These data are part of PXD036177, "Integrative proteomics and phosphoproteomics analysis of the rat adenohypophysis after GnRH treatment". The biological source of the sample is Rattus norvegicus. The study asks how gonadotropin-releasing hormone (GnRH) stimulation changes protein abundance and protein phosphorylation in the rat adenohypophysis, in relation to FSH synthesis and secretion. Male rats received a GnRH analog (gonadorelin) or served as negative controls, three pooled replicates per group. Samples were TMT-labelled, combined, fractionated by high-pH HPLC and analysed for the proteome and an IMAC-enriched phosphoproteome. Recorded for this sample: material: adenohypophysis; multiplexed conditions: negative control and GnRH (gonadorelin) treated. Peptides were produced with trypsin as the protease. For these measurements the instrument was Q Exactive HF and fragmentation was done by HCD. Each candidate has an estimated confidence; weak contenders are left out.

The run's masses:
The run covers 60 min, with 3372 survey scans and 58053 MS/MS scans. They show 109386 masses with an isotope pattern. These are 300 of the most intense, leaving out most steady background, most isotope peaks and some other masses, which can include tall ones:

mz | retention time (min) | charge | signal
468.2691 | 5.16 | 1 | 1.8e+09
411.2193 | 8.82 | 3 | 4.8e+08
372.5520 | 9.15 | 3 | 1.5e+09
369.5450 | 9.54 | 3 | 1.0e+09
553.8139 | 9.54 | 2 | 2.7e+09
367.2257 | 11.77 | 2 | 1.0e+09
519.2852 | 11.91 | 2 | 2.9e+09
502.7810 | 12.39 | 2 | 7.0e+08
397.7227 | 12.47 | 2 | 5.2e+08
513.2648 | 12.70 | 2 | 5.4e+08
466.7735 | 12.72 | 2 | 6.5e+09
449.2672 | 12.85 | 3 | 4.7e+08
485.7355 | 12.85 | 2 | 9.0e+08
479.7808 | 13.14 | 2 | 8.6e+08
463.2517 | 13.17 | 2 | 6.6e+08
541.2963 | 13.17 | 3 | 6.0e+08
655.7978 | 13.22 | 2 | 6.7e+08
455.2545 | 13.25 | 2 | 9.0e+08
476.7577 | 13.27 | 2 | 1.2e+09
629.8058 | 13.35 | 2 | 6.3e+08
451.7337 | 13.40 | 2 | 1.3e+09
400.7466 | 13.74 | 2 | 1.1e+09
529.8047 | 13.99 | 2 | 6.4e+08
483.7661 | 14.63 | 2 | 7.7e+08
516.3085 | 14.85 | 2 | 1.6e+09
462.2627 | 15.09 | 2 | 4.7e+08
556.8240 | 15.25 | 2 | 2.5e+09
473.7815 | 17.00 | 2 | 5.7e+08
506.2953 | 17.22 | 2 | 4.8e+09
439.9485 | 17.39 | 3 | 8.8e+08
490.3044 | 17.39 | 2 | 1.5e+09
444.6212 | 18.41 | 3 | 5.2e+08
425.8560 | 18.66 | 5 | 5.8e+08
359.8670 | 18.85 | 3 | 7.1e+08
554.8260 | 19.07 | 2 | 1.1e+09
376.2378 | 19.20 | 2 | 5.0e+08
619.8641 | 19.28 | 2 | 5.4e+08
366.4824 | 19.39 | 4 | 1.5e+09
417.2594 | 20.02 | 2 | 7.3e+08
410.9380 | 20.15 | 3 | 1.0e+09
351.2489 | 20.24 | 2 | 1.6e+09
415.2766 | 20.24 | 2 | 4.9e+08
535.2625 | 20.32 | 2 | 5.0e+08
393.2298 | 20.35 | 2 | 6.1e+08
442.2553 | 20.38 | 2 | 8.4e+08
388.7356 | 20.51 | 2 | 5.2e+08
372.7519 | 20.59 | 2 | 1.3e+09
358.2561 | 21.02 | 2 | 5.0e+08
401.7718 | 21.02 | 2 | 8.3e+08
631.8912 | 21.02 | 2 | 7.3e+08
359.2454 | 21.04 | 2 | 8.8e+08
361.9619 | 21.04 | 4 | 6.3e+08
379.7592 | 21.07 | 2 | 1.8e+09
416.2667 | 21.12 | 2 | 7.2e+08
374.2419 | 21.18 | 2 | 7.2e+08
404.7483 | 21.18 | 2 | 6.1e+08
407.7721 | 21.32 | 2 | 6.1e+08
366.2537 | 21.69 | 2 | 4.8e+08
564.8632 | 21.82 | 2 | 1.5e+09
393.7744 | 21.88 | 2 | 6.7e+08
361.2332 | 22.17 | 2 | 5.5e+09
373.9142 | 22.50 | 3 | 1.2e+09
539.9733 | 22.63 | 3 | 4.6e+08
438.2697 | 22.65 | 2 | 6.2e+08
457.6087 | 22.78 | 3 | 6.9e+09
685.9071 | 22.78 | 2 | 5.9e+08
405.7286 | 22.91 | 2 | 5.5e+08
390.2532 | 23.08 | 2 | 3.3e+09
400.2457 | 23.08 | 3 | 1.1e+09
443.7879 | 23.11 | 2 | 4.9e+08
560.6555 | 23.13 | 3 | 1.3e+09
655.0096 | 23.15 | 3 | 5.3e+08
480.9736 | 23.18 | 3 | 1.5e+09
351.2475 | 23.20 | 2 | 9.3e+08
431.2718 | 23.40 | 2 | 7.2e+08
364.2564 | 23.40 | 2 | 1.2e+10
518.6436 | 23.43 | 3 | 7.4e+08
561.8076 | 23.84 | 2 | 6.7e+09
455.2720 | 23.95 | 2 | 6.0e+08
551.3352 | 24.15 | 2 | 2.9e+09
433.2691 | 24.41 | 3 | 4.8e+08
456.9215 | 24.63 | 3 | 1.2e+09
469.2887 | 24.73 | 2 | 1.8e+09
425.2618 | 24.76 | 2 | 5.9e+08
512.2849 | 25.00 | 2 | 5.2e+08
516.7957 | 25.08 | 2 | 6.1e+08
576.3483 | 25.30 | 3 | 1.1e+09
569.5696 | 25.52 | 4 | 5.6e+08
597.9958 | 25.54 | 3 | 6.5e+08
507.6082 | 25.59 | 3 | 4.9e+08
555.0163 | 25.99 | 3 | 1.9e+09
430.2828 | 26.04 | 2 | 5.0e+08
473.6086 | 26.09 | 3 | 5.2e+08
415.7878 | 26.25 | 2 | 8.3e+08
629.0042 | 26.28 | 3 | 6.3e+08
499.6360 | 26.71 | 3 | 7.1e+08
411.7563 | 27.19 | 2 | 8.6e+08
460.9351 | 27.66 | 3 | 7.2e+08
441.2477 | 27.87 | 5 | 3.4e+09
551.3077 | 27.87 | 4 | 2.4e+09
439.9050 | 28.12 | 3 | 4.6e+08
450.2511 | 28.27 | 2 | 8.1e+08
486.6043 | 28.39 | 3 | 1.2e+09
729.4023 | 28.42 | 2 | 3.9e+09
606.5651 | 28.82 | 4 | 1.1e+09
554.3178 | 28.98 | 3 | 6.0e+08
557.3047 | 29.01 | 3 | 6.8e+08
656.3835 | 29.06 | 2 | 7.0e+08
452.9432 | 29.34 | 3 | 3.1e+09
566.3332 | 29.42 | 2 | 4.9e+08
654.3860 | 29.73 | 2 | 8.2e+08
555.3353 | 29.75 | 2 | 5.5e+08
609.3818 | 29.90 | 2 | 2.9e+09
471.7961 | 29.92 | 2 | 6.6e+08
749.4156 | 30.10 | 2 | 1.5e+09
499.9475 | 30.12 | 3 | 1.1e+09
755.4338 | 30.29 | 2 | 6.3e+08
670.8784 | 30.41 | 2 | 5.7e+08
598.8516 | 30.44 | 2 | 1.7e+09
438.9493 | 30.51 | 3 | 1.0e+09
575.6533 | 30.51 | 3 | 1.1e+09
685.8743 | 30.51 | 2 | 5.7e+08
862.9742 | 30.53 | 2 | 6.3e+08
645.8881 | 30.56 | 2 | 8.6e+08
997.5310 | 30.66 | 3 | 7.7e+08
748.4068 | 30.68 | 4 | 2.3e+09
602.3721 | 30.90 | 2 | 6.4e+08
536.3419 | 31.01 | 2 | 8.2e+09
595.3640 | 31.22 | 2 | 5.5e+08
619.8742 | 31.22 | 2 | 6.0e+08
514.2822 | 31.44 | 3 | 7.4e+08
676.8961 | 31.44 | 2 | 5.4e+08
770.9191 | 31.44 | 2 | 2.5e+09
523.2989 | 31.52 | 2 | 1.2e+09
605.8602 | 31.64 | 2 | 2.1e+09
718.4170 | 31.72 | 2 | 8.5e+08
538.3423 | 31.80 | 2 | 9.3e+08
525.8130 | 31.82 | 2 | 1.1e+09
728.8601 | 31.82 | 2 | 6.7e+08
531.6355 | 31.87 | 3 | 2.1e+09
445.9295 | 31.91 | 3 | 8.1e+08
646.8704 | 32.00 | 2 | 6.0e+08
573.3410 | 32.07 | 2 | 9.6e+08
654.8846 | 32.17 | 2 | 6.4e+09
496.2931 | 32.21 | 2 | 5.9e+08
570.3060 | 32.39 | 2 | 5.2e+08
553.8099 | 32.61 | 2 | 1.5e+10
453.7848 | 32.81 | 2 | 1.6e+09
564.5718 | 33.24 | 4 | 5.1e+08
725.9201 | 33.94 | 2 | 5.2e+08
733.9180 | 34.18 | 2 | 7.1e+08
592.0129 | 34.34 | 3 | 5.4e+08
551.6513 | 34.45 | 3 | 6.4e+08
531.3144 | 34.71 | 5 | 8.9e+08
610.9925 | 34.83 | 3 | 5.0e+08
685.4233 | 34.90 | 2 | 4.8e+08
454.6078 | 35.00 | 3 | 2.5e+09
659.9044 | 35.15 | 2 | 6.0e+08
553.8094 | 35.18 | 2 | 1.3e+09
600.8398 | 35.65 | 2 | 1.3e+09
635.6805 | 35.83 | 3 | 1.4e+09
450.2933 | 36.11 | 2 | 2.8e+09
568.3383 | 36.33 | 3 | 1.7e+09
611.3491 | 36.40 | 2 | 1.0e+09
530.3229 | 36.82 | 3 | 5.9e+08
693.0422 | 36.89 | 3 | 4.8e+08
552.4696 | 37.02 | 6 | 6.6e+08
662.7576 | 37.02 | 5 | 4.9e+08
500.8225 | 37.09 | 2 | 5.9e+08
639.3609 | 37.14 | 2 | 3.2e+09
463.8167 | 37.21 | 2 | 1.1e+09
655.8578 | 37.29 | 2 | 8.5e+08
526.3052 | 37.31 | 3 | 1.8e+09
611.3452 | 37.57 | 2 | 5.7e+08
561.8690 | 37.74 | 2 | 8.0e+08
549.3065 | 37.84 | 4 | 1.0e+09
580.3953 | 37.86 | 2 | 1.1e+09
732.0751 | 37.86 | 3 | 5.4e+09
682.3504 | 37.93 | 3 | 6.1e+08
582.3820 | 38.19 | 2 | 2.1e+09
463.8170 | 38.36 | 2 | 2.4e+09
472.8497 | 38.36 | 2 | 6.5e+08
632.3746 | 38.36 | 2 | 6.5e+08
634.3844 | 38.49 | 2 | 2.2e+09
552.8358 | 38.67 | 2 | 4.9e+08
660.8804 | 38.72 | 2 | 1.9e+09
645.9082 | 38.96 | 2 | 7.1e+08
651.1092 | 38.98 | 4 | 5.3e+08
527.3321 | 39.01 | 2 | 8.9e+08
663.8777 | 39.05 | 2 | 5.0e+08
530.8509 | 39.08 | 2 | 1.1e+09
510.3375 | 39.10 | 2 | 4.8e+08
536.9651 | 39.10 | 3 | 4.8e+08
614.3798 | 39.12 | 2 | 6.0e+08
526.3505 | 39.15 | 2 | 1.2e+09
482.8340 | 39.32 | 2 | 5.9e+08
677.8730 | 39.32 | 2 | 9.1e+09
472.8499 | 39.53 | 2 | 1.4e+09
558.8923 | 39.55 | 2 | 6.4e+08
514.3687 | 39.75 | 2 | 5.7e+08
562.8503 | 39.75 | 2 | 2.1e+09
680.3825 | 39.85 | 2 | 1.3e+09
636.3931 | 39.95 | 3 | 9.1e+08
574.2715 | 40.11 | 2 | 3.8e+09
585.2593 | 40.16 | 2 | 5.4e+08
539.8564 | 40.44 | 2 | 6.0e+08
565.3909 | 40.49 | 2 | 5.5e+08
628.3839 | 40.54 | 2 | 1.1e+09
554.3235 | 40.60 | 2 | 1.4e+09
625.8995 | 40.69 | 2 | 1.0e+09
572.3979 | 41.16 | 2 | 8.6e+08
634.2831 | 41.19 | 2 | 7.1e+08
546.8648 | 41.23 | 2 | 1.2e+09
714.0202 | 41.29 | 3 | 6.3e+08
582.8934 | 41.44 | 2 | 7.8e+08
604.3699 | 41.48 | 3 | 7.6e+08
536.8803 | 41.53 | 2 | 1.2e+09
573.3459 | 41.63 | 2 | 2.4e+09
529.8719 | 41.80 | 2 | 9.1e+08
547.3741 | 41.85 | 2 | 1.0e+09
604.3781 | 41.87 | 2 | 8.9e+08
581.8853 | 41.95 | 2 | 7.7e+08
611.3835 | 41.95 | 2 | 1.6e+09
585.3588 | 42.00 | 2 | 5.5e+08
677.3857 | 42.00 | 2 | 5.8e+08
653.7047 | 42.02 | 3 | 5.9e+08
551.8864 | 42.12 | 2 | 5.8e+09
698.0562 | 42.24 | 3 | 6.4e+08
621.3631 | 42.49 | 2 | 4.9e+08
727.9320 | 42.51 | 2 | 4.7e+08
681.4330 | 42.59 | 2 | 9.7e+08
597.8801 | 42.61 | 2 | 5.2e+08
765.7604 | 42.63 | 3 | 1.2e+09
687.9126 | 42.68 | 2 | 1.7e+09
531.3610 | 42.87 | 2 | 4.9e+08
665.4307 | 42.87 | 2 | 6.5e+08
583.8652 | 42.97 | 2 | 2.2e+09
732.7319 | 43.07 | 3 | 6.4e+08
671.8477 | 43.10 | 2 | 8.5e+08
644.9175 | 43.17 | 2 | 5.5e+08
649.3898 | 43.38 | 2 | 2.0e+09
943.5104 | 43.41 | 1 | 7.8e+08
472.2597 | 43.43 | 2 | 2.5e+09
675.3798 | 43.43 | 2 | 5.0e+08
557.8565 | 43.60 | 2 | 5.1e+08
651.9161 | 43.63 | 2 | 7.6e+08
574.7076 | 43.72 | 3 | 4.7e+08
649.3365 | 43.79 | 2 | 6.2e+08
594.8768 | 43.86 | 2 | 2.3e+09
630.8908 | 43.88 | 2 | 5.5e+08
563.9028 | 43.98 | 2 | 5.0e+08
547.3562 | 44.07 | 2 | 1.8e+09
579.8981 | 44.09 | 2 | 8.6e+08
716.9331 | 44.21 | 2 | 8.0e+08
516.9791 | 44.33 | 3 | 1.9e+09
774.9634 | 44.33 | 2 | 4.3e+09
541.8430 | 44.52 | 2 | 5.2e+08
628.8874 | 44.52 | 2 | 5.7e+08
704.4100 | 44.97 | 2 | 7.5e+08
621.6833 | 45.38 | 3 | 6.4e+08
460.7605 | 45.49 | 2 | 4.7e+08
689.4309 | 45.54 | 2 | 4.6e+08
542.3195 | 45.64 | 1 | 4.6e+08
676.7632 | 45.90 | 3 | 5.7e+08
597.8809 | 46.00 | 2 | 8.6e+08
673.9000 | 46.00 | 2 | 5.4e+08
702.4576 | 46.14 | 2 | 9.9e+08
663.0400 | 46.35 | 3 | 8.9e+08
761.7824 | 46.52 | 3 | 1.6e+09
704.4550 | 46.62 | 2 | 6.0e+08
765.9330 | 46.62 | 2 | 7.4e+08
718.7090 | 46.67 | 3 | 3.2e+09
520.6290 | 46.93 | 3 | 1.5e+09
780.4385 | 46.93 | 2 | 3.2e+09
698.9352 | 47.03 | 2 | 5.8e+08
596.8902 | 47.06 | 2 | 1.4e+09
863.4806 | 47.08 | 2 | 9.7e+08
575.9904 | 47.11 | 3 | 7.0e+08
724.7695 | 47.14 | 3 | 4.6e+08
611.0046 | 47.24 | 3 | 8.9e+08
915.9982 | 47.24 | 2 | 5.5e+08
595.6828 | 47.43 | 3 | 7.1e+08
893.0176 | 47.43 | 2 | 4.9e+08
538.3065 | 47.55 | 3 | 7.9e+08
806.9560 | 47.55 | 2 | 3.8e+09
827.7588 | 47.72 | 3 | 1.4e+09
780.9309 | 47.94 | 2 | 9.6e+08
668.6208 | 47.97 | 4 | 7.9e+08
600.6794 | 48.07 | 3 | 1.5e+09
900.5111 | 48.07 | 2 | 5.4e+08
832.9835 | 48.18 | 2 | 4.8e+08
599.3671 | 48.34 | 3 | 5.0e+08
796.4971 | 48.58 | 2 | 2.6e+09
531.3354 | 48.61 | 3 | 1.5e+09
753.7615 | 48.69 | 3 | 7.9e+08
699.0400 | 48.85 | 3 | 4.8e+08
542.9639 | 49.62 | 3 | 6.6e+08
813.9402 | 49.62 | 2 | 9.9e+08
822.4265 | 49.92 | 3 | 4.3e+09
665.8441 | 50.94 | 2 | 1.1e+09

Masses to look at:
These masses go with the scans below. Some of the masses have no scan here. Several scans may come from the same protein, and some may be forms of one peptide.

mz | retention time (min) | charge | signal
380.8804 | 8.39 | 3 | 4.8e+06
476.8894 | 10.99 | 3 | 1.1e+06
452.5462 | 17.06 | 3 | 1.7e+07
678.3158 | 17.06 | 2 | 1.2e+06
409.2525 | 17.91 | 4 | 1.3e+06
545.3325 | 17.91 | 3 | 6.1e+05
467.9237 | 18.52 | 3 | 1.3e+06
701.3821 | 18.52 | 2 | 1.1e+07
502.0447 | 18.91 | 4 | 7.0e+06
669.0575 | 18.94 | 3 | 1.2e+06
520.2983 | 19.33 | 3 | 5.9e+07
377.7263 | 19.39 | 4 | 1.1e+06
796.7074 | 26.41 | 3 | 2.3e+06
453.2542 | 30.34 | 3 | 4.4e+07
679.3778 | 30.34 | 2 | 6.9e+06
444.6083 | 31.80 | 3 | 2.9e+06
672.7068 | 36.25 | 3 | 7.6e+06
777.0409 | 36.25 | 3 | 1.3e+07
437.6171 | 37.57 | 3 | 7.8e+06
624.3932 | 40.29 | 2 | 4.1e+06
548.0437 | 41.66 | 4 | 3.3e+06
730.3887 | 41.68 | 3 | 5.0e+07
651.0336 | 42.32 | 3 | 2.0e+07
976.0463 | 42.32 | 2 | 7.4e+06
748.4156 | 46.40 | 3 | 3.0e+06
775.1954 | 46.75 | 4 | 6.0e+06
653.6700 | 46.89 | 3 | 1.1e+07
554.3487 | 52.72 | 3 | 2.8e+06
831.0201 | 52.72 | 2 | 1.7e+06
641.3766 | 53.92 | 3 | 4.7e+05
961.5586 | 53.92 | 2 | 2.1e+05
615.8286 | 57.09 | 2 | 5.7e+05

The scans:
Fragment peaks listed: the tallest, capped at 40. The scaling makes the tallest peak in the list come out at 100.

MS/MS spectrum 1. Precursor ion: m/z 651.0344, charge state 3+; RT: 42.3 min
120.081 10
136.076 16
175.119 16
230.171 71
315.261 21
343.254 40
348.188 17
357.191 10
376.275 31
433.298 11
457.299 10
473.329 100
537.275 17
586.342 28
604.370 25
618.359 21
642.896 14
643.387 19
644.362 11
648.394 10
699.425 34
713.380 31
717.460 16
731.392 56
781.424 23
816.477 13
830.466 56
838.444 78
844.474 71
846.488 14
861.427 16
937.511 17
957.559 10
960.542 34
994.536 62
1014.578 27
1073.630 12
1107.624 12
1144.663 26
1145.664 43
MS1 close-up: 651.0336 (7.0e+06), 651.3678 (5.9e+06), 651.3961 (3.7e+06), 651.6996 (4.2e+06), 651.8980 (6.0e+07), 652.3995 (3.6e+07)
Ions assigned: 175.12 [y1] | 618.36 [y5] | 781.42 [y6] | 838.44 [y7] | 937.51 [y8] | 994.54 [y9] | 1107.62 [y10] | 644.36 [b4] | 731.39 [b5] | 844.47 [b6] | 957.56 [b7] | 1014.58 [b8] | 713.38 [b5-H2O] | 816.48 [a6] | 136.08 [Imm-Y] | 230.17 [intact tag]
Best match: (tmt)-VNNSSLIGVGYTQTLR (99%)

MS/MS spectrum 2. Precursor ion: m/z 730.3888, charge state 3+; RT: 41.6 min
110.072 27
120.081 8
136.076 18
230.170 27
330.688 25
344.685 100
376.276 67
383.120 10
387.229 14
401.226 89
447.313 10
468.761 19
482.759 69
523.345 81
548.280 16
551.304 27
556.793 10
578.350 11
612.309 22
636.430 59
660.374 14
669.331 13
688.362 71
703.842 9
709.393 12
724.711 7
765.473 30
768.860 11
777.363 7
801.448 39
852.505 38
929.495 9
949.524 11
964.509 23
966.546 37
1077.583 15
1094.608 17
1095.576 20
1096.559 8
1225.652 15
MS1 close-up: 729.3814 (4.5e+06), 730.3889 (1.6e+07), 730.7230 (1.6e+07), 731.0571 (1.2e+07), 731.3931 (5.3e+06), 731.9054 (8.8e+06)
Ions assigned: 376.28 [y1] | 523.35 [y2] | 636.43 [y3] | 765.47 [y4] | 852.51 [y5] | 966.55 [y6] | 1094.61 [y7] | 1225.65 [y8] | 551.30 [b3] | 688.36 [b4] | 344.69 [b4(2+)] | 801.45 [b5] | 401.23 [b5(2+)] | 964.51 [b6] | 482.76 [b6(2+)] | 548.28 [b7(2+)] | 612.31 [b8(2+)] | 669.33 [b9(2+)] | 777.36 [b11(2+)] | 949.52 [y6-NH3] | 1077.58 [y7-NH3] | 703.84 [b10-H2O(2+)] | 768.86 [b11-NH3(2+)] | 724.71 [p-NH3(3+)] | 110.07 [Imm-H] | 120.08 [Imm-F] | 136.08 [Imm-Y] | 230.17 [intact tag]
Best match: (tmt)-TYGHLYMQNSELFK(tmt) (99%)

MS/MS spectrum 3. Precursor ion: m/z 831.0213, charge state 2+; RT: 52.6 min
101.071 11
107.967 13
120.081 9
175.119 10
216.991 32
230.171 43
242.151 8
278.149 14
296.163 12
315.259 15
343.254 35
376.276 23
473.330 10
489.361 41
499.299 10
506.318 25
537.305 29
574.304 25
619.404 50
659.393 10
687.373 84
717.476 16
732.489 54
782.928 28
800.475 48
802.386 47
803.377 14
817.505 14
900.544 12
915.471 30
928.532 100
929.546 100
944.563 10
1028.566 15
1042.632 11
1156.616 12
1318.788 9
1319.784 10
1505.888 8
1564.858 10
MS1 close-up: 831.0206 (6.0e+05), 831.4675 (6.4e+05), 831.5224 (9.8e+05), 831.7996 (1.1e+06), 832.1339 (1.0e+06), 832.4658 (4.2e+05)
Ions assigned: 376.28 [y1] | 489.36 [y2] | 717.48 [y4] | 929.55 [y6] | 1042.63 [y7] | 1318.79 [y9] | 343.25 [b1] | 506.32 [b2] | 619.40 [b3] | 732.49 [b4] | 944.56 [b6] | 315.26 [a1] | 230.17 [intact tag] | 1319.78 [y9 13C]
Best match: (tmt)-IYLIPDIDLK(tmt) (99%)

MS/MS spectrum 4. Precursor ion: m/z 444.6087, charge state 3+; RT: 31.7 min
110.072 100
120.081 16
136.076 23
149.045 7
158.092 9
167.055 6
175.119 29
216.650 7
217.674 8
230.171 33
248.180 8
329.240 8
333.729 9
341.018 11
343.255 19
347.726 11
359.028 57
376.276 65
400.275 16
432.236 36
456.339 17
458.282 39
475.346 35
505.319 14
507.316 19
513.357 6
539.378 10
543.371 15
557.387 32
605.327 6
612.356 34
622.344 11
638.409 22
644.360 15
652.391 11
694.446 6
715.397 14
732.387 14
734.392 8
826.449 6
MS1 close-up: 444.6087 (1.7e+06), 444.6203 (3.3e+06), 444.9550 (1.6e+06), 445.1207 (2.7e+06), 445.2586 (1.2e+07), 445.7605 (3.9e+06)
Ions assigned: 376.28 [y1] | 505.32 [y2] | 652.39 [y3] | 343.26 [b1] | 456.34 [b2] | 543.37 [b3] | 110.07 [Imm-H] | 120.08 [Imm-F] | 230.17 [intact tag]
Best match: (tmt)-LISHFEK(tmt) (98%)

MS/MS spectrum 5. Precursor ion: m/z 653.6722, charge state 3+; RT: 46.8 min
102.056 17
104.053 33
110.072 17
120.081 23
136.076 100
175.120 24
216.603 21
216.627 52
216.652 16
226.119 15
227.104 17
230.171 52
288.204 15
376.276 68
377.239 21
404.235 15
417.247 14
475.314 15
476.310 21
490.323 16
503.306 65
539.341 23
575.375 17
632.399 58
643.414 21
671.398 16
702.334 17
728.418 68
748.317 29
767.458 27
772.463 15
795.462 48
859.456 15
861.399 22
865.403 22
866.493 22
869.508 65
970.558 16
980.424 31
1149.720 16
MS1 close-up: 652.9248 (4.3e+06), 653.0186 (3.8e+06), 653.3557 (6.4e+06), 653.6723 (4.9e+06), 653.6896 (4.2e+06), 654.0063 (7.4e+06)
Ions assigned: 175.12 [y1] | 702.33 [y5] | 865.40 [y6] | 980.42 [y7] | 377.24 [b1] | 476.31 [b2] | 575.38 [b3] | 632.40 [b4] | 795.46 [b5] | 866.49 [b6] | 102.06 [Imm-E] | 110.07 [Imm-H] | 120.08 [Imm-F] | 136.08 [Imm-Y] | 230.17 [intact tag]
Best match: (tmt)-FVVGYALDYNEHFR (99%)

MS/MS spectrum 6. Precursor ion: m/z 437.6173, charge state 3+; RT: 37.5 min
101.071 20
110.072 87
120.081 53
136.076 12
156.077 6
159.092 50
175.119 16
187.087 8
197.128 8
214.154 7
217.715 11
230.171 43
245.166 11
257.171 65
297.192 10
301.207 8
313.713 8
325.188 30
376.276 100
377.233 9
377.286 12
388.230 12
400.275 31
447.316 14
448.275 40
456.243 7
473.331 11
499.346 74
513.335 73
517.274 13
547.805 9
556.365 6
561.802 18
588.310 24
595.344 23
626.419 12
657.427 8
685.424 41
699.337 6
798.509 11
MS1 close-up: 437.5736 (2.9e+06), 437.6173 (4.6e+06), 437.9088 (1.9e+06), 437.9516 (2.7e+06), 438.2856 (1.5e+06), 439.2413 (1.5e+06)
Ions assigned: 376.28 [y1] | 513.34 [y2] | 257.17 [y2(2+)] | 626.42 [y3] | 313.71 [y3(2+)] | 301.21 [b1] | 400.28 [b2] | 499.35 [b3] | 685.42 [b4] | 798.51 [b5] | 657.43 [a4] | 110.07 [Imm-H] | 159.09 [Imm-W] | 230.17 [intact tag]
Best match: (tmt)-AVVWLHK(tmt) (99%)
Another precursor seems to contribute: (tmt)-FAFQAEVNR, 3+, precursor 437.57. Ions: 175.12 [y1] | 388.23 [y3] | 448.28 [b2] | 517.27 [y4] | 588.31 [y5] | 595.34 [b3]

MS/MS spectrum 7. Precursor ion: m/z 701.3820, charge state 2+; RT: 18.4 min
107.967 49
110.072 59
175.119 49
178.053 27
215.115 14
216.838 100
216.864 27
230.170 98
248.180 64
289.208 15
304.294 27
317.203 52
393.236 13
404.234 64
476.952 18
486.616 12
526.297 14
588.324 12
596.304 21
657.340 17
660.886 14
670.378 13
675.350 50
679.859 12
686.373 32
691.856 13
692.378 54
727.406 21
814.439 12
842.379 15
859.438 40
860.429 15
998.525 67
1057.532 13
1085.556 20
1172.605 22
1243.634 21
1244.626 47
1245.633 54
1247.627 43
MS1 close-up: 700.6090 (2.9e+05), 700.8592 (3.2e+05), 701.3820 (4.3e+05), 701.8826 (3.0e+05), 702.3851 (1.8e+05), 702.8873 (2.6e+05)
Ions assigned: 175.12 [y1] | 727.41 [y7] | 814.44 [y8] | 998.53 [y10] | 1085.56 [y11] | 317.20 [b1] | 404.23 [b2] | 588.32 [b4] | 675.35 [b5] | 859.44 [b7] | 1057.53 [b9] | 215.12 [y2-NH3] | 526.30 [y5-NH3] | 657.34 [b5-H2O] | 289.21 [a1] | 692.38 [p-H2O(2+)] | 230.17 [intact tag]
Best match: (tmt)-SSPSSPSPTLGR (99%)

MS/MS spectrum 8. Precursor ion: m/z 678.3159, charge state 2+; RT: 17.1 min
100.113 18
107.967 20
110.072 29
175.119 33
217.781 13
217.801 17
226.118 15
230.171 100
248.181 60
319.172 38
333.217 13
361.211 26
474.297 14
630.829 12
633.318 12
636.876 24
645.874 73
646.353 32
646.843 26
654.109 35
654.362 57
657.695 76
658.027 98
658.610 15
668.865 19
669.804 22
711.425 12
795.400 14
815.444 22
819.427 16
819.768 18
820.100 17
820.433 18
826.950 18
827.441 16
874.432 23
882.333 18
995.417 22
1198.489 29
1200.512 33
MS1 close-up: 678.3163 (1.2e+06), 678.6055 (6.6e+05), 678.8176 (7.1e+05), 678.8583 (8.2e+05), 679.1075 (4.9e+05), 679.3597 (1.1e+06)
Ions assigned: 175.12 [y1] | 882.33 [y6] | 995.42 [y7] | 361.21 [b1] | 474.30 [b2] | 333.22 [a1] | 669.80 [p-NH3(2+)] | 110.07 [Imm-H] | 230.17 [intact tag]
Best match: (tmt)-MIYC(cam)SHC(cam)R (90%)

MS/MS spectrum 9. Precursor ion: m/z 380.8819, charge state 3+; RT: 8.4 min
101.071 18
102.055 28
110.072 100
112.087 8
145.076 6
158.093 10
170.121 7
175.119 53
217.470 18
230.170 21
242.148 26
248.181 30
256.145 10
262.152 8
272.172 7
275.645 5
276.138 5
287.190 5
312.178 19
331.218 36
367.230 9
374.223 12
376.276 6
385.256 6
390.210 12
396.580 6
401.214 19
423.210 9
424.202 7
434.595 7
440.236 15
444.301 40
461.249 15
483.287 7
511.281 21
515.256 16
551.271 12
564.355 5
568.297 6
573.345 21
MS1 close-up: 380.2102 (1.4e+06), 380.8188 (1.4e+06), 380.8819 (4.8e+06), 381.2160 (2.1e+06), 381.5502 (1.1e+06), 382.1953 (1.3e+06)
Ions assigned: 175.12 [y1] | 312.18 [y2] | 440.24 [y3] | 568.30 [y4] | 331.22 [b1] | 444.30 [b2] | 573.35 [b3] | 158.09 [y1-NH3] | 423.21 [y3-NH3] | 551.27 [y4-NH3] | 276.14 [y4-NH3(2+)] | 101.07 [Imm-Q] | 102.06 [Imm-E] | 110.07 [Imm-H] | 112.09 [Imm-R-NH3] | 230.17 [intact tag]
Best match: (tmt)-TLEQQHR (99%)

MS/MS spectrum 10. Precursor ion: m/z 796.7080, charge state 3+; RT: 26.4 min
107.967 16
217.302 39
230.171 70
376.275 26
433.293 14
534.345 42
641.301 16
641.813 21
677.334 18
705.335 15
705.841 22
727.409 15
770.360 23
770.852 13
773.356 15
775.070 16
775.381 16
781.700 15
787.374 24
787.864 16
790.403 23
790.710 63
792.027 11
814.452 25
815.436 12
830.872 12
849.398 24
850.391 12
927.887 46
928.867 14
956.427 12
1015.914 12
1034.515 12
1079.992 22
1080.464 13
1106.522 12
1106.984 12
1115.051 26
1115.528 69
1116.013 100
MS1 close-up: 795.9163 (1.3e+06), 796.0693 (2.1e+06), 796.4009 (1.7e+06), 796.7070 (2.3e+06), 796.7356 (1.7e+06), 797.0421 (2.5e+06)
Ions assigned: 376.28 [y1] | 433.29 [y2] | 534.35 [y3] | 770.36 [y13(2+)] | 849.40 [b6] | 230.17 [intact tag]
Best match: (tmt)-SC(cam)SGVEFSTSGSSNTDTGK(tmt) and a sodium ion in place of a proton (+21.982 Da), position not fixed by the fragments (40%)

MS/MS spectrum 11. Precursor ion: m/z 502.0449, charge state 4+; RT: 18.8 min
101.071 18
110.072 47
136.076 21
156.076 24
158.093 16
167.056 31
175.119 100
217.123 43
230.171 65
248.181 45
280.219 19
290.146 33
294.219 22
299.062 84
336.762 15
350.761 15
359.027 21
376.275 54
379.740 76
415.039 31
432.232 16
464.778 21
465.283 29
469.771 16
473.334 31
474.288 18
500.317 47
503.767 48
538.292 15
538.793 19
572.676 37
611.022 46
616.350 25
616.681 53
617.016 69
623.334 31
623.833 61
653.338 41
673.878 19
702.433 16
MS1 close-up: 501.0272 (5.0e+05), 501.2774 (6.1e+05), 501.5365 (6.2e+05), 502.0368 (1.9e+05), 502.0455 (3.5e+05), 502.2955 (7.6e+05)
Ions assigned: 175.12 [y1] | 290.15 [y2] | 503.77 [y6(2+)] | 653.34 [y9(2+)] | 294.22 [b1(2+)] | 350.76 [b2(2+)] | 500.32 [b5(2+)] | 572.68 [b9(3+)] | 611.02 [b10(3+)] | 158.09 [y1-NH3] | 616.35 [internal EK(tmt)E] | 230.17 [intact tag]
Best match: (tmt)-K(tmt)LPSDTEK(tmt)EDR (95%)

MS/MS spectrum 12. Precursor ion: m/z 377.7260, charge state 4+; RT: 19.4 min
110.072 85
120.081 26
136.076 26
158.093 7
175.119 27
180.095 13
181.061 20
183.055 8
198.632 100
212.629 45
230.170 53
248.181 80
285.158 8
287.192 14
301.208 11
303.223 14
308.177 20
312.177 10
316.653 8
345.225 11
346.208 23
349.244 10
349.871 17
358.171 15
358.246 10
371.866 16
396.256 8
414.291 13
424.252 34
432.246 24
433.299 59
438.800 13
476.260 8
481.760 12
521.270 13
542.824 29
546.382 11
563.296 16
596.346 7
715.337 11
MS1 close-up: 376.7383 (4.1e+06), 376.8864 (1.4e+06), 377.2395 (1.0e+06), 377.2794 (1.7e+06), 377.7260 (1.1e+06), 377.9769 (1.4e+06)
Ions assigned: 175.12 [y1] | 542.82 [y9(2+)] | 424.25 [b2] | 212.63 [b2(2+)] | 158.09 [y1-NH3] | 521.27 [b3-H2O] | 396.26 [a2] | 110.07 [Imm-H] | 230.17 [intact tag]
Best match: (tmt)-HGDVVLVRPMR (60%)

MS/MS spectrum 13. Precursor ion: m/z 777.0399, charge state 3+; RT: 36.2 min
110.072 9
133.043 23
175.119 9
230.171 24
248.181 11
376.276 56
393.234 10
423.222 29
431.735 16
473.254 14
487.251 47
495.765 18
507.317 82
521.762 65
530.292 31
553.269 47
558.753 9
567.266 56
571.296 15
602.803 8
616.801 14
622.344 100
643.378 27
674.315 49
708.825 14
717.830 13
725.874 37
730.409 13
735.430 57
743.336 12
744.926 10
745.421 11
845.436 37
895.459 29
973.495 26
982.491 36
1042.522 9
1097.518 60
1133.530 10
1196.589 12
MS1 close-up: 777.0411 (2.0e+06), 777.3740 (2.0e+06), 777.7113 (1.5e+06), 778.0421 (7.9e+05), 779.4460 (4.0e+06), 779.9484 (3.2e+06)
Ions assigned: 376.28 [y1] | 507.32 [y2] | 622.34 [y3] | 735.43 [y4] | 895.46 [y5] | 982.49 [y6] | 1097.52 [y7] | 1196.59 [y8] | 393.23 [b1] | 530.29 [b2] | 643.38 [b3] | 730.41 [b4] | 845.44 [b5] | 423.22 [b5(2+)] | 973.50 [b6] | 487.25 [b6(2+)] | 1133.53 [b7] | 567.27 [b7(2+)] | 616.80 [b8(2+)] | 674.32 [b9(2+)] | 717.83 [b10(2+)] | 558.75 [b7-NH3(2+)] | 708.83 [b10-H2O(2+)] | 110.07 [Imm-H] | 133.04 [Imm-C(cam)] | 230.17 [intact tag]
Best match: (tmt)-YHLSDQC(cam)VDSC(cam)LDMK(tmt) (99%)

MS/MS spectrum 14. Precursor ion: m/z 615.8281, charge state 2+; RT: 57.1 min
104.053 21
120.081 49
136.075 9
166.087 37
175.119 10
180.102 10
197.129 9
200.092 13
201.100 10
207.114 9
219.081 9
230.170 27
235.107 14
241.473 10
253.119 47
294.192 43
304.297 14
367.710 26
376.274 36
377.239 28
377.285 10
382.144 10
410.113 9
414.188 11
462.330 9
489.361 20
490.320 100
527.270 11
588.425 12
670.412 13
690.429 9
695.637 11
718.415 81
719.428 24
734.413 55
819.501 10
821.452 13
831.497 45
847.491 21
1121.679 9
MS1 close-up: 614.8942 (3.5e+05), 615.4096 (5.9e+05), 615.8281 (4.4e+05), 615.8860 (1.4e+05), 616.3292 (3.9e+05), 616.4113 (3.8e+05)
Ions assigned: 166.09 [y1] | 253.12 [y2] | 377.24 [b1] | 490.32 [b2] | 718.42 [b4] | 831.50 [b5] | 235.11 [y2-H2O] | 382.14 [y3-H2O] | 462.33 [a2] | 104.05 [Imm-M] | 120.08 [Imm-F] | 230.17 [intact tag]
Best match: (tmt)-FLPMLM(ox)SF (50%) or (tmt)-FLPM(ox)LMSF (45%)
The fragments leave the site open.

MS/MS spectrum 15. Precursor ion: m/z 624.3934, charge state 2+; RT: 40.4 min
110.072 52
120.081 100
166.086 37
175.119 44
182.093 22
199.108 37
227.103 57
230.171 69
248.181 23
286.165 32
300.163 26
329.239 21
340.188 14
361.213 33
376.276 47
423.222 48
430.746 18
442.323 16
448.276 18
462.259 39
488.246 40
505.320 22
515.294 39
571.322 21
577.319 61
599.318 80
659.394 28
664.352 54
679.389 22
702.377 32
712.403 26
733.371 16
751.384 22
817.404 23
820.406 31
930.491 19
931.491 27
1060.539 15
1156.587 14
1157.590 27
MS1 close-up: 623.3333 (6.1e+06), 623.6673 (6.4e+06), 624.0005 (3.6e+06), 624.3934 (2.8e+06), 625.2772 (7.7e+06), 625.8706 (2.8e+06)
Ions assigned: 376.28 [y1] | 505.32 [y2] | 659.39 [y4] | 329.24 [b1] | 442.32 [b2] | 120.08 [Imm-F] | 230.17 [intact tag]
Best match: (tmt)-VIFPGEK(tmt) (95%)
Another precursor seems to contribute: (tmt)-MTHLPELDTLPSER, 3+, precursor 623.33. Ions: 175.12 [y1] | 462.26 [b2] | 488.25 [y4] | 599.32 [b3] | 702.38 [y6] | 712.40 [b4] | 817.40 [y7] | 930.49 [y8] | 1156.59 [y10]

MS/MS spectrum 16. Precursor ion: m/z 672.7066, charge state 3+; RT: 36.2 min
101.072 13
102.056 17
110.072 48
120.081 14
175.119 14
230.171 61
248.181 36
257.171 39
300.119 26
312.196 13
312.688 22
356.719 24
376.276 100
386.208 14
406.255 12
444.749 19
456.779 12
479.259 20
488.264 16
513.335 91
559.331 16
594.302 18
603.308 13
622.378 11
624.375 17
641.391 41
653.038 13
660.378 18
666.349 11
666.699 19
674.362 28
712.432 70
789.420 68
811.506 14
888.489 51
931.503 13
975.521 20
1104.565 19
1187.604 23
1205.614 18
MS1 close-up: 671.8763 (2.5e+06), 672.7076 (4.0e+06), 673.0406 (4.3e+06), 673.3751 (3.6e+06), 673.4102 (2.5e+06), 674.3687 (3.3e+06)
Ions assigned: 376.28 [y1] | 513.34 [y2] | 257.17 [y2(2+)] | 641.39 [y3] | 712.43 [y4] | 356.72 [y4(2+)] | 811.51 [y5] | 406.26 [y5(2+)] | 456.78 [y6(2+)] | 559.33 [b3] | 660.38 [b4] | 789.42 [b5] | 888.49 [b6] | 975.52 [b7] | 1104.57 [b8] | 1205.61 [b9] | 312.69 [y3-NH3(2+)] | 1187.60 [b9-H2O] | 666.70 [p-H2O(3+)] | 101.07 [Imm-Q] | 102.06 [Imm-E] | 110.07 [Imm-H] | 230.17 [intact tag]
Best match: (tmt)-ESLTEVSETVAQHK(tmt) (99%)

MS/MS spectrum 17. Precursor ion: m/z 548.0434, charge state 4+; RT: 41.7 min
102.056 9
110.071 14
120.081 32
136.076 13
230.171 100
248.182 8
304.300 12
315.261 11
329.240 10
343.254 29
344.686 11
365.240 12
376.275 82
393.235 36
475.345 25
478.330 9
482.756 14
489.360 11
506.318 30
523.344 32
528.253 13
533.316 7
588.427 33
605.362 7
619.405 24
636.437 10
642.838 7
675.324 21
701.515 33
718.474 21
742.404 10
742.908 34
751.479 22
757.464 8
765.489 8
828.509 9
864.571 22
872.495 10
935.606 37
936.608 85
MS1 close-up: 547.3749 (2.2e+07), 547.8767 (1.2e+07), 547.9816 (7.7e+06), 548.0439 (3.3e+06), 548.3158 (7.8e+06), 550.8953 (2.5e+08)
Same neutral mass as scan 2, at another charge and at about the same time. The peaks in common include scan 2's b4(2+), b6(2+), y1, y2 and y3.
Ions assigned: 376.28 [y1] | 523.34 [y2] | 636.44 [y3] | 344.69 [b4(2+)] | 482.76 [b6(2+)] | 506.32 [y2-NH3] | 619.41 [y3-NH3] | 742.40 [y10-H2O(2+)] | 102.06 [Imm-E] | 110.07 [Imm-H] | 120.08 [Imm-F] | 136.08 [Imm-Y] | 230.17 [intact tag]
Best match: (tmt)-TYGHLYMQNSELFK(tmt) (90%)

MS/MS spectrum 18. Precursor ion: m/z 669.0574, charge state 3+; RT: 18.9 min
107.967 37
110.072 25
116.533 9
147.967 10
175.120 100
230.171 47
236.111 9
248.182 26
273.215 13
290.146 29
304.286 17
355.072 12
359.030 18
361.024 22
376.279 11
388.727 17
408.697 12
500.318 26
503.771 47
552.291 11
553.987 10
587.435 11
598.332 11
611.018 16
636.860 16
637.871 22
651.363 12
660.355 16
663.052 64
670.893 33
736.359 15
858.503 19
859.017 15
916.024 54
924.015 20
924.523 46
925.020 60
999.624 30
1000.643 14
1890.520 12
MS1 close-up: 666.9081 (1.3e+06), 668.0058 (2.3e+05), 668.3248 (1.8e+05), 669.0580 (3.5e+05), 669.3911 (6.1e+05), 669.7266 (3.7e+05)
The same neutral mass as scan 11, at another charge and at about the same time. Recurring here: that scan's b5(2+), y1, y2 and y6(2+).
Ions assigned: 175.12 [y1] | 290.15 [y2] | 388.73 [y4(2+)] | 503.77 [y6(2+)] | 587.44 [b1] | 999.62 [b5] | 500.32 [b5(2+)] | 858.50 [b9(2+)] | 916.02 [b10(2+)] | 663.05 [p-H2O(3+)] | 230.17 [intact tag]
Best match: (tmt)-K(tmt)LPSDTEK(tmt)EDR (98%)

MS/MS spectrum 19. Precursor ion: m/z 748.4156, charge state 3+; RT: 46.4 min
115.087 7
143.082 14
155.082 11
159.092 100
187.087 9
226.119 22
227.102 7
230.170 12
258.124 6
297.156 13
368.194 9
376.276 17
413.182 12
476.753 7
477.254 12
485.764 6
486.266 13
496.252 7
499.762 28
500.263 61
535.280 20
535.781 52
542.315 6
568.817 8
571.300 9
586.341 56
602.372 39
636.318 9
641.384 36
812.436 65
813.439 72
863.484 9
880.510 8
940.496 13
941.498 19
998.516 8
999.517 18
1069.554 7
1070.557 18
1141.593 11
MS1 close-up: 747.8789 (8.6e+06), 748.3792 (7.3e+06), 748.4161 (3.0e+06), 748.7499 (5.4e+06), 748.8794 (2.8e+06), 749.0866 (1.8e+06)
Ions assigned: 376.28 [y1] | 602.37 [y3] | 863.48 [y5] | 542.32 [b3] | 641.38 [b4] | 880.51 [b7] | 230.17 [intact tag]
Best match: (tmt)-SPQVPAAQQMLNFPEK(tmt) (90%)

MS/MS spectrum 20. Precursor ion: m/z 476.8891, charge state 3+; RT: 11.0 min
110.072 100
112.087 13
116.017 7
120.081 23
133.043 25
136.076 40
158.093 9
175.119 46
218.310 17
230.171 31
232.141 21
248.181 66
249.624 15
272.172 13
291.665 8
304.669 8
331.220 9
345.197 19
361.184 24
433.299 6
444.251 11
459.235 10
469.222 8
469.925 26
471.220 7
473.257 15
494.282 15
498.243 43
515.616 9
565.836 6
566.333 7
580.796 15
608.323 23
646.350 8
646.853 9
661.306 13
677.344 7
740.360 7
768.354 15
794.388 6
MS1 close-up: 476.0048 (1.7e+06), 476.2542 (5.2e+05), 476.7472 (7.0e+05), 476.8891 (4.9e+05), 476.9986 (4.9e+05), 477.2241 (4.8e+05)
Ions assigned: 175.12 [y1] | 232.14 [y2] | 361.18 [y3] | 498.24 [y4] | 249.62 [y4(2+)] | 661.31 [y5] | 331.22 [b1] | 494.28 [b2] | 608.32 [b3] | 768.35 [b4] | 158.09 [y1-NH3] | 740.36 [a4] | 471.22 [p-NH3(3+)] | 110.07 [Imm-H] | 112.09 [Imm-R-NH3] | 133.04 [Imm-C(cam)] | 136.08 [Imm-Y] | 230.17 [intact tag]
Best match: (tmt)-TYNC(cam)YHEGR (99%)

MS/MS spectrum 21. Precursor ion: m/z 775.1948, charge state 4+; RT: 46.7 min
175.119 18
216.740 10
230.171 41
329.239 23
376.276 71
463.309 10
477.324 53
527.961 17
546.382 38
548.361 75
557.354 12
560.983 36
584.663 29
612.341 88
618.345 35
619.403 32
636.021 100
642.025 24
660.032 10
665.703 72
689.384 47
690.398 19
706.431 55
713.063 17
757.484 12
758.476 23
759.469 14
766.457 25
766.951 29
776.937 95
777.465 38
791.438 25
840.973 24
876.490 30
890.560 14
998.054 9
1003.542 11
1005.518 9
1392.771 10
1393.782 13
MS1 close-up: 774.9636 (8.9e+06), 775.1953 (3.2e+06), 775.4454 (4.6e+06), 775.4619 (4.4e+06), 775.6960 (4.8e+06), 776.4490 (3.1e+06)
Ions assigned: 376.28 [y1] | 477.32 [y2] | 548.36 [y3] | 619.40 [y4] | 706.43 [y5] | 777.47 [y6] | 890.56 [y7] | 791.44 [b10(2+)] | 527.96 [b10(3+)] | 840.97 [b11(2+)] | 560.98 [b11(3+)] | 876.49 [b12(2+)] | 584.66 [b12(3+)] | 618.35 [b13(3+)] | 642.03 [b14(3+)] | 998.05 [b15(2+)] | 665.70 [b15(3+)] | 689.38 [b16(3+)] | 713.06 [b17(3+)] | 1393.78 [b8-NH3] | 230.17 [intact tag]
Best match: (tmt)-K(tmt)VEHEISEGNVATAAAAALASAATK(tmt) (98%)

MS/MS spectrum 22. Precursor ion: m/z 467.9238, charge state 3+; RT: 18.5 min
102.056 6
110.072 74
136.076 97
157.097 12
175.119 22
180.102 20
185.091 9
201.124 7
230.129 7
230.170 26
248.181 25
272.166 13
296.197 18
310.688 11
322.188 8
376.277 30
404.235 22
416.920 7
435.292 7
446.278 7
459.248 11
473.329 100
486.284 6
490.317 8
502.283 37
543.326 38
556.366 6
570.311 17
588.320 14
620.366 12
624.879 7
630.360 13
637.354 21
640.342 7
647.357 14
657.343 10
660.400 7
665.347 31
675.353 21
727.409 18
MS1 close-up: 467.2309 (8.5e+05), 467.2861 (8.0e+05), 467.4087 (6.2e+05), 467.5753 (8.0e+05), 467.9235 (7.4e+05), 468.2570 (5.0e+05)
The same neutral mass as scan 7, in a different charge state and at about the same time. Shared peaks include that scan's b2, b4, b5, y1 and y7.
Ions assigned: 175.12 [y1] | 446.28 [y4] | 543.33 [y5] | 272.17 [y5(2+)] | 630.36 [y6] | 727.41 [y7] | 404.24 [b2] | 588.32 [b4] | 675.35 [b5] | 570.31 [b4-H2O] | 657.34 [b5-H2O] | 647.36 [a5] | 230.17 [intact tag]
Best match: (tmt)-SSPSSPSPTLGR (99%)

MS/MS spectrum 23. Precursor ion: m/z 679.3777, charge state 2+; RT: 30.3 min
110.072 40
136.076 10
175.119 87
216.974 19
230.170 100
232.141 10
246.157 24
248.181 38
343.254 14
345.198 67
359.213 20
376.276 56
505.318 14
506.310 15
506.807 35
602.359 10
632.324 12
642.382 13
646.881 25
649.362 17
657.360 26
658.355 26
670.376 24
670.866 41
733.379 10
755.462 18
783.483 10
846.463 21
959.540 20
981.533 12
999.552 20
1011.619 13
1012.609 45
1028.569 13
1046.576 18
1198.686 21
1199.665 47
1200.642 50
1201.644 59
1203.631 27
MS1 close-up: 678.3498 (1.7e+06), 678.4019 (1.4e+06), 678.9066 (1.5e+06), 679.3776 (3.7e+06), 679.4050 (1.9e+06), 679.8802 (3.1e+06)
Ions assigned: 175.12 [y1] | 999.55 [y8] | 359.21 [b1] | 632.32 [b3] | 733.38 [b4] | 846.46 [b5] | 959.54 [b6] | 1046.58 [b7] | 981.53 [y8-H2O] | 1028.57 [b7-H2O] | 670.38 [p-H2O(2+)] | 670.87 [p-NH3(2+)] | 110.07 [Imm-H] | 230.17 [intact tag]
Best match: (tmt)-EC(cam)LTLLSHR (99%)

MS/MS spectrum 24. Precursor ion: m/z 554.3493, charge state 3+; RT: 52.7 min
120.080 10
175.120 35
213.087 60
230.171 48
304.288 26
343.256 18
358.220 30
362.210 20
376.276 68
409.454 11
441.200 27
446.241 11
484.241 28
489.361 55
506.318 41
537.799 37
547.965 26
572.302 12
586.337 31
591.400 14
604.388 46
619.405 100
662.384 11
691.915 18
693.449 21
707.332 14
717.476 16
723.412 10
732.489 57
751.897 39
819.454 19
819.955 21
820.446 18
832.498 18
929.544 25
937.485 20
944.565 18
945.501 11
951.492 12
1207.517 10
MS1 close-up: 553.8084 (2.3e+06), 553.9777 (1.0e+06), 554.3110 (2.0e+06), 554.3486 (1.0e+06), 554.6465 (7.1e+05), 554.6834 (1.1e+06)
Same neutral mass as scan 3, at another charge and at about the same time. Shared peaks include that scan's b2, b3, b4, b6, y1, y2, y4 and y6.
Ions assigned: 376.28 [y1] | 489.36 [y2] | 604.39 [y3] | 717.48 [y4] | 832.50 [y5] | 929.54 [y6] | 343.26 [b1] | 506.32 [b2] | 619.41 [b3] | 732.49 [b4] | 944.57 [b6] | 591.40 [a3] | 213.09 [internal PD] | 441.20 [internal PDID] | 230.17 [intact tag]
Best match: (tmt)-IYLIPDIDLK(tmt) (99%)

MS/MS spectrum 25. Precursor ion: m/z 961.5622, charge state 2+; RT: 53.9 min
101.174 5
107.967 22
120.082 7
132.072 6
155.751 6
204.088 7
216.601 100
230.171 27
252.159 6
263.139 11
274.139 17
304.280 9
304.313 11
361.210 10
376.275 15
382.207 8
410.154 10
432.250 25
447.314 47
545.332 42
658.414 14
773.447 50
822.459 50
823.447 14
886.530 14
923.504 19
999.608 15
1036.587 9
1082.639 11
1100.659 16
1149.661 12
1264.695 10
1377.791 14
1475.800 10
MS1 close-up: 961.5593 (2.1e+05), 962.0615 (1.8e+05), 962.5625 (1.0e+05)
Ions assigned: 376.28 [y1] | 447.31 [y2] | 822.46 [y5] | 923.50 [y6] | 1036.59 [y7] | 1149.66 [y8] | 1264.70 [y9] | 1377.79 [y10] | 361.21 [b1] | 432.25 [b2] | 545.33 [b3] | 658.41 [b4] | 773.45 [b5] | 886.53 [b6] | 999.61 [b7] | 1100.66 [b8] | 1475.80 [b11] | 1082.64 [b8-H2O] | 230.17 [intact tag]
Best match: (tmt)-MAIIDILTPYDAK(tmt) (99%)

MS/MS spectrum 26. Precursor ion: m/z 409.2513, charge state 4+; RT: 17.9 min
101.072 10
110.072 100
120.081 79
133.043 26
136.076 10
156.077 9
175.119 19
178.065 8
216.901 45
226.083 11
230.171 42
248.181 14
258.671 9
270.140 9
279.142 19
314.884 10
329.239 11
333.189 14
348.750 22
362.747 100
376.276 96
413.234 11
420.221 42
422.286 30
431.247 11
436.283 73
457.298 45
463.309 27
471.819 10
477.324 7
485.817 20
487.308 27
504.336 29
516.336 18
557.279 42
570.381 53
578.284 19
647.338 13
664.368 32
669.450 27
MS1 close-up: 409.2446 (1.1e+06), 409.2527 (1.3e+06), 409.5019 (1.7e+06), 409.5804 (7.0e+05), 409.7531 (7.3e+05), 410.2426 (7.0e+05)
Ions assigned: 376.28 [y1] | 504.34 [y2] | 664.37 [y3] | 362.75 [b2(2+)] | 436.28 [b3(2+)] | 485.82 [b4(2+)] | 487.31 [y2-NH3] | 647.34 [y3-NH3] | 101.07 [Imm-Q] | 110.07 [Imm-H] | 120.08 [Imm-F] | 133.04 [Imm-C(cam)] | 230.17 [intact tag]
Best match: (tmt)-K(tmt)HFVC(cam)QK(tmt) (98%)
Another precursor seems to contribute: (tmt)-VQLVHSGTR, 3+, precursor 409.25. Ions: 175.12 [y1] | 333.19 [y3] | 420.22 [y4] | 457.30 [b2] | 557.28 [y5] | 570.38 [b3] | 669.45 [b4]

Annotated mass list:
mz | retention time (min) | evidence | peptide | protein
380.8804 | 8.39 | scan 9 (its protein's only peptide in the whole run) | (tmt)-TLEQQHR | Txndc11 (rests on one peptide)
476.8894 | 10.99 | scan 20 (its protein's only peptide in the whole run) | (tmt)-TYNC(cam)YHEGR | Rassf4 (rests on one peptide)
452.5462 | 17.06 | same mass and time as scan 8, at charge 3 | (tmt)-MIYC(cam)SHC(cam)R | Gpc4
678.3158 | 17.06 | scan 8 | (tmt)-MIYC(cam)SHC(cam)R | Gpc4
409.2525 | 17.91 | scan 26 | (tmt)-K(tmt)HFVC(cam)QK(tmt) | Pip4k2b
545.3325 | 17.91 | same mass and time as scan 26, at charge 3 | (tmt)-K(tmt)HFVC(cam)QK(tmt) | Pip4k2b
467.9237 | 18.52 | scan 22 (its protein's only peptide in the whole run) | (tmt)-SSPSSPSPTLGR | Tmem245 (rests on one peptide)
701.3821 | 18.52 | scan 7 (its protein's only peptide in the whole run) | (tmt)-SSPSSPSPTLGR | Tmem245 (rests on one peptide)
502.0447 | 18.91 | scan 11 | (tmt)-K(tmt)LPSDTEK(tmt)EDR | Rtn4
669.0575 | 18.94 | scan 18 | (tmt)-K(tmt)LPSDTEK(tmt)EDR | Rtn4
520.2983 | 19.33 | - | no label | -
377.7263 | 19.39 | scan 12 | (tmt)-HGDVVLVRPMR (uncertain) | Ctu2, if the peptide is right
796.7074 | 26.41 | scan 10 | (tmt)-SC(cam)SGVEFSTSGSSNTDTGK(tmt) with a sodium ion in place of a proton (+21.982 Da); the site is not settled (only a guess) | Vdac2, if the peptide is right
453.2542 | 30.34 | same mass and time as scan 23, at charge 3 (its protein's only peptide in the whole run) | (tmt)-EC(cam)LTLLSHR | Mtx1 (rests on one peptide)
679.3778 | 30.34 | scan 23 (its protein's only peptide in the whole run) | (tmt)-EC(cam)LTLLSHR | Mtx1 (rests on one peptide)
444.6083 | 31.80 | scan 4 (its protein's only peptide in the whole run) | (tmt)-LISHFEK(tmt) | Setx (rests on one peptide)
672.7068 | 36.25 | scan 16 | (tmt)-ESLTEVSETVAQHK(tmt) | Rtn4
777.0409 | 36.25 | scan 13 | (tmt)-YHLSDQC(cam)VDSC(cam)LDMK(tmt) | Vwa5al1
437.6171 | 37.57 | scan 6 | (tmt)-AVVWLHK(tmt) | Vwa5al1
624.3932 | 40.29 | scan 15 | (tmt)-VIFPGEK(tmt) | Ctu2
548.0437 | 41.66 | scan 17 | (tmt)-TYGHLYMQNSELFK(tmt) | Gpc4
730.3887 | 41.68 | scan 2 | (tmt)-TYGHLYMQNSELFK(tmt) | Gpc4
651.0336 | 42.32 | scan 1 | (tmt)-VNNSSLIGVGYTQTLR | Vdac2
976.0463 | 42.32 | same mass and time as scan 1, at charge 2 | (tmt)-VNNSSLIGVGYTQTLR | Vdac2
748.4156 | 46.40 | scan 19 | (tmt)-SPQVPAAQQMLNFPEK(tmt) | Smarcc1
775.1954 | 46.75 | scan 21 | (tmt)-K(tmt)VEHEISEGNVATAAAAALASAATK(tmt) | Smarcc1
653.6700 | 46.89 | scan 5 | (tmt)-FVVGYALDYNEHFR | Hprt1
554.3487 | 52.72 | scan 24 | (tmt)-IYLIPDIDLK(tmt) | Smarcc1
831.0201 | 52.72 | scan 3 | (tmt)-IYLIPDIDLK(tmt) | Smarcc1
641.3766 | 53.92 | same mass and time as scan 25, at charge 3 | (tmt)-MAIIDILTPYDAK(tmt) | Pip4k2b
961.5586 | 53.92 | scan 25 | (tmt)-MAIIDILTPYDAK(tmt) | Pip4k2b
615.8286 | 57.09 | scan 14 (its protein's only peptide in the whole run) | (tmt)-FLPMLM(ox)SF (site uncertain) | Nelfb (rests on one peptide)

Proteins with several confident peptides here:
- Scans 2, 8 and 17: 2 peptides of Glypican 4 (Gpc4, Q642B0). These scans cover residues 127-140 and 251-258 of its 557 residues.
- Scans 3, 19, 21 and 24: 3 peptides of SWI/SNF related, matrix associated, actin dependent regulator of chromatin, subfamily c, member 1 (Predicted), isoform CRA_a (Smarcc1, A6I3D4). These scans cover residues 169-178, 572-587 and 855-879 of its 1102 residues.
- Scans 6 and 13: 2 peptides of von Willebrand factor A domain-containing protein 5A (Vwa5al1, D4A1U8). These scans cover residues 270-284 and 881-887 of its 915 residues.
- Scans 11, 16 and 18: 2 peptides of Reticulon-4 (Rtn4, Q9JK11). These scans cover residues 746-759 and 951-961 of its 1163 residues.
- Scans 25 and 26: 2 peptides of Phosphatidylinositol 5-phosphate 4-kinase type-2 beta (Pip4k2b, O88377). These scans cover residues 26-32 and 365-377 of its 416 residues.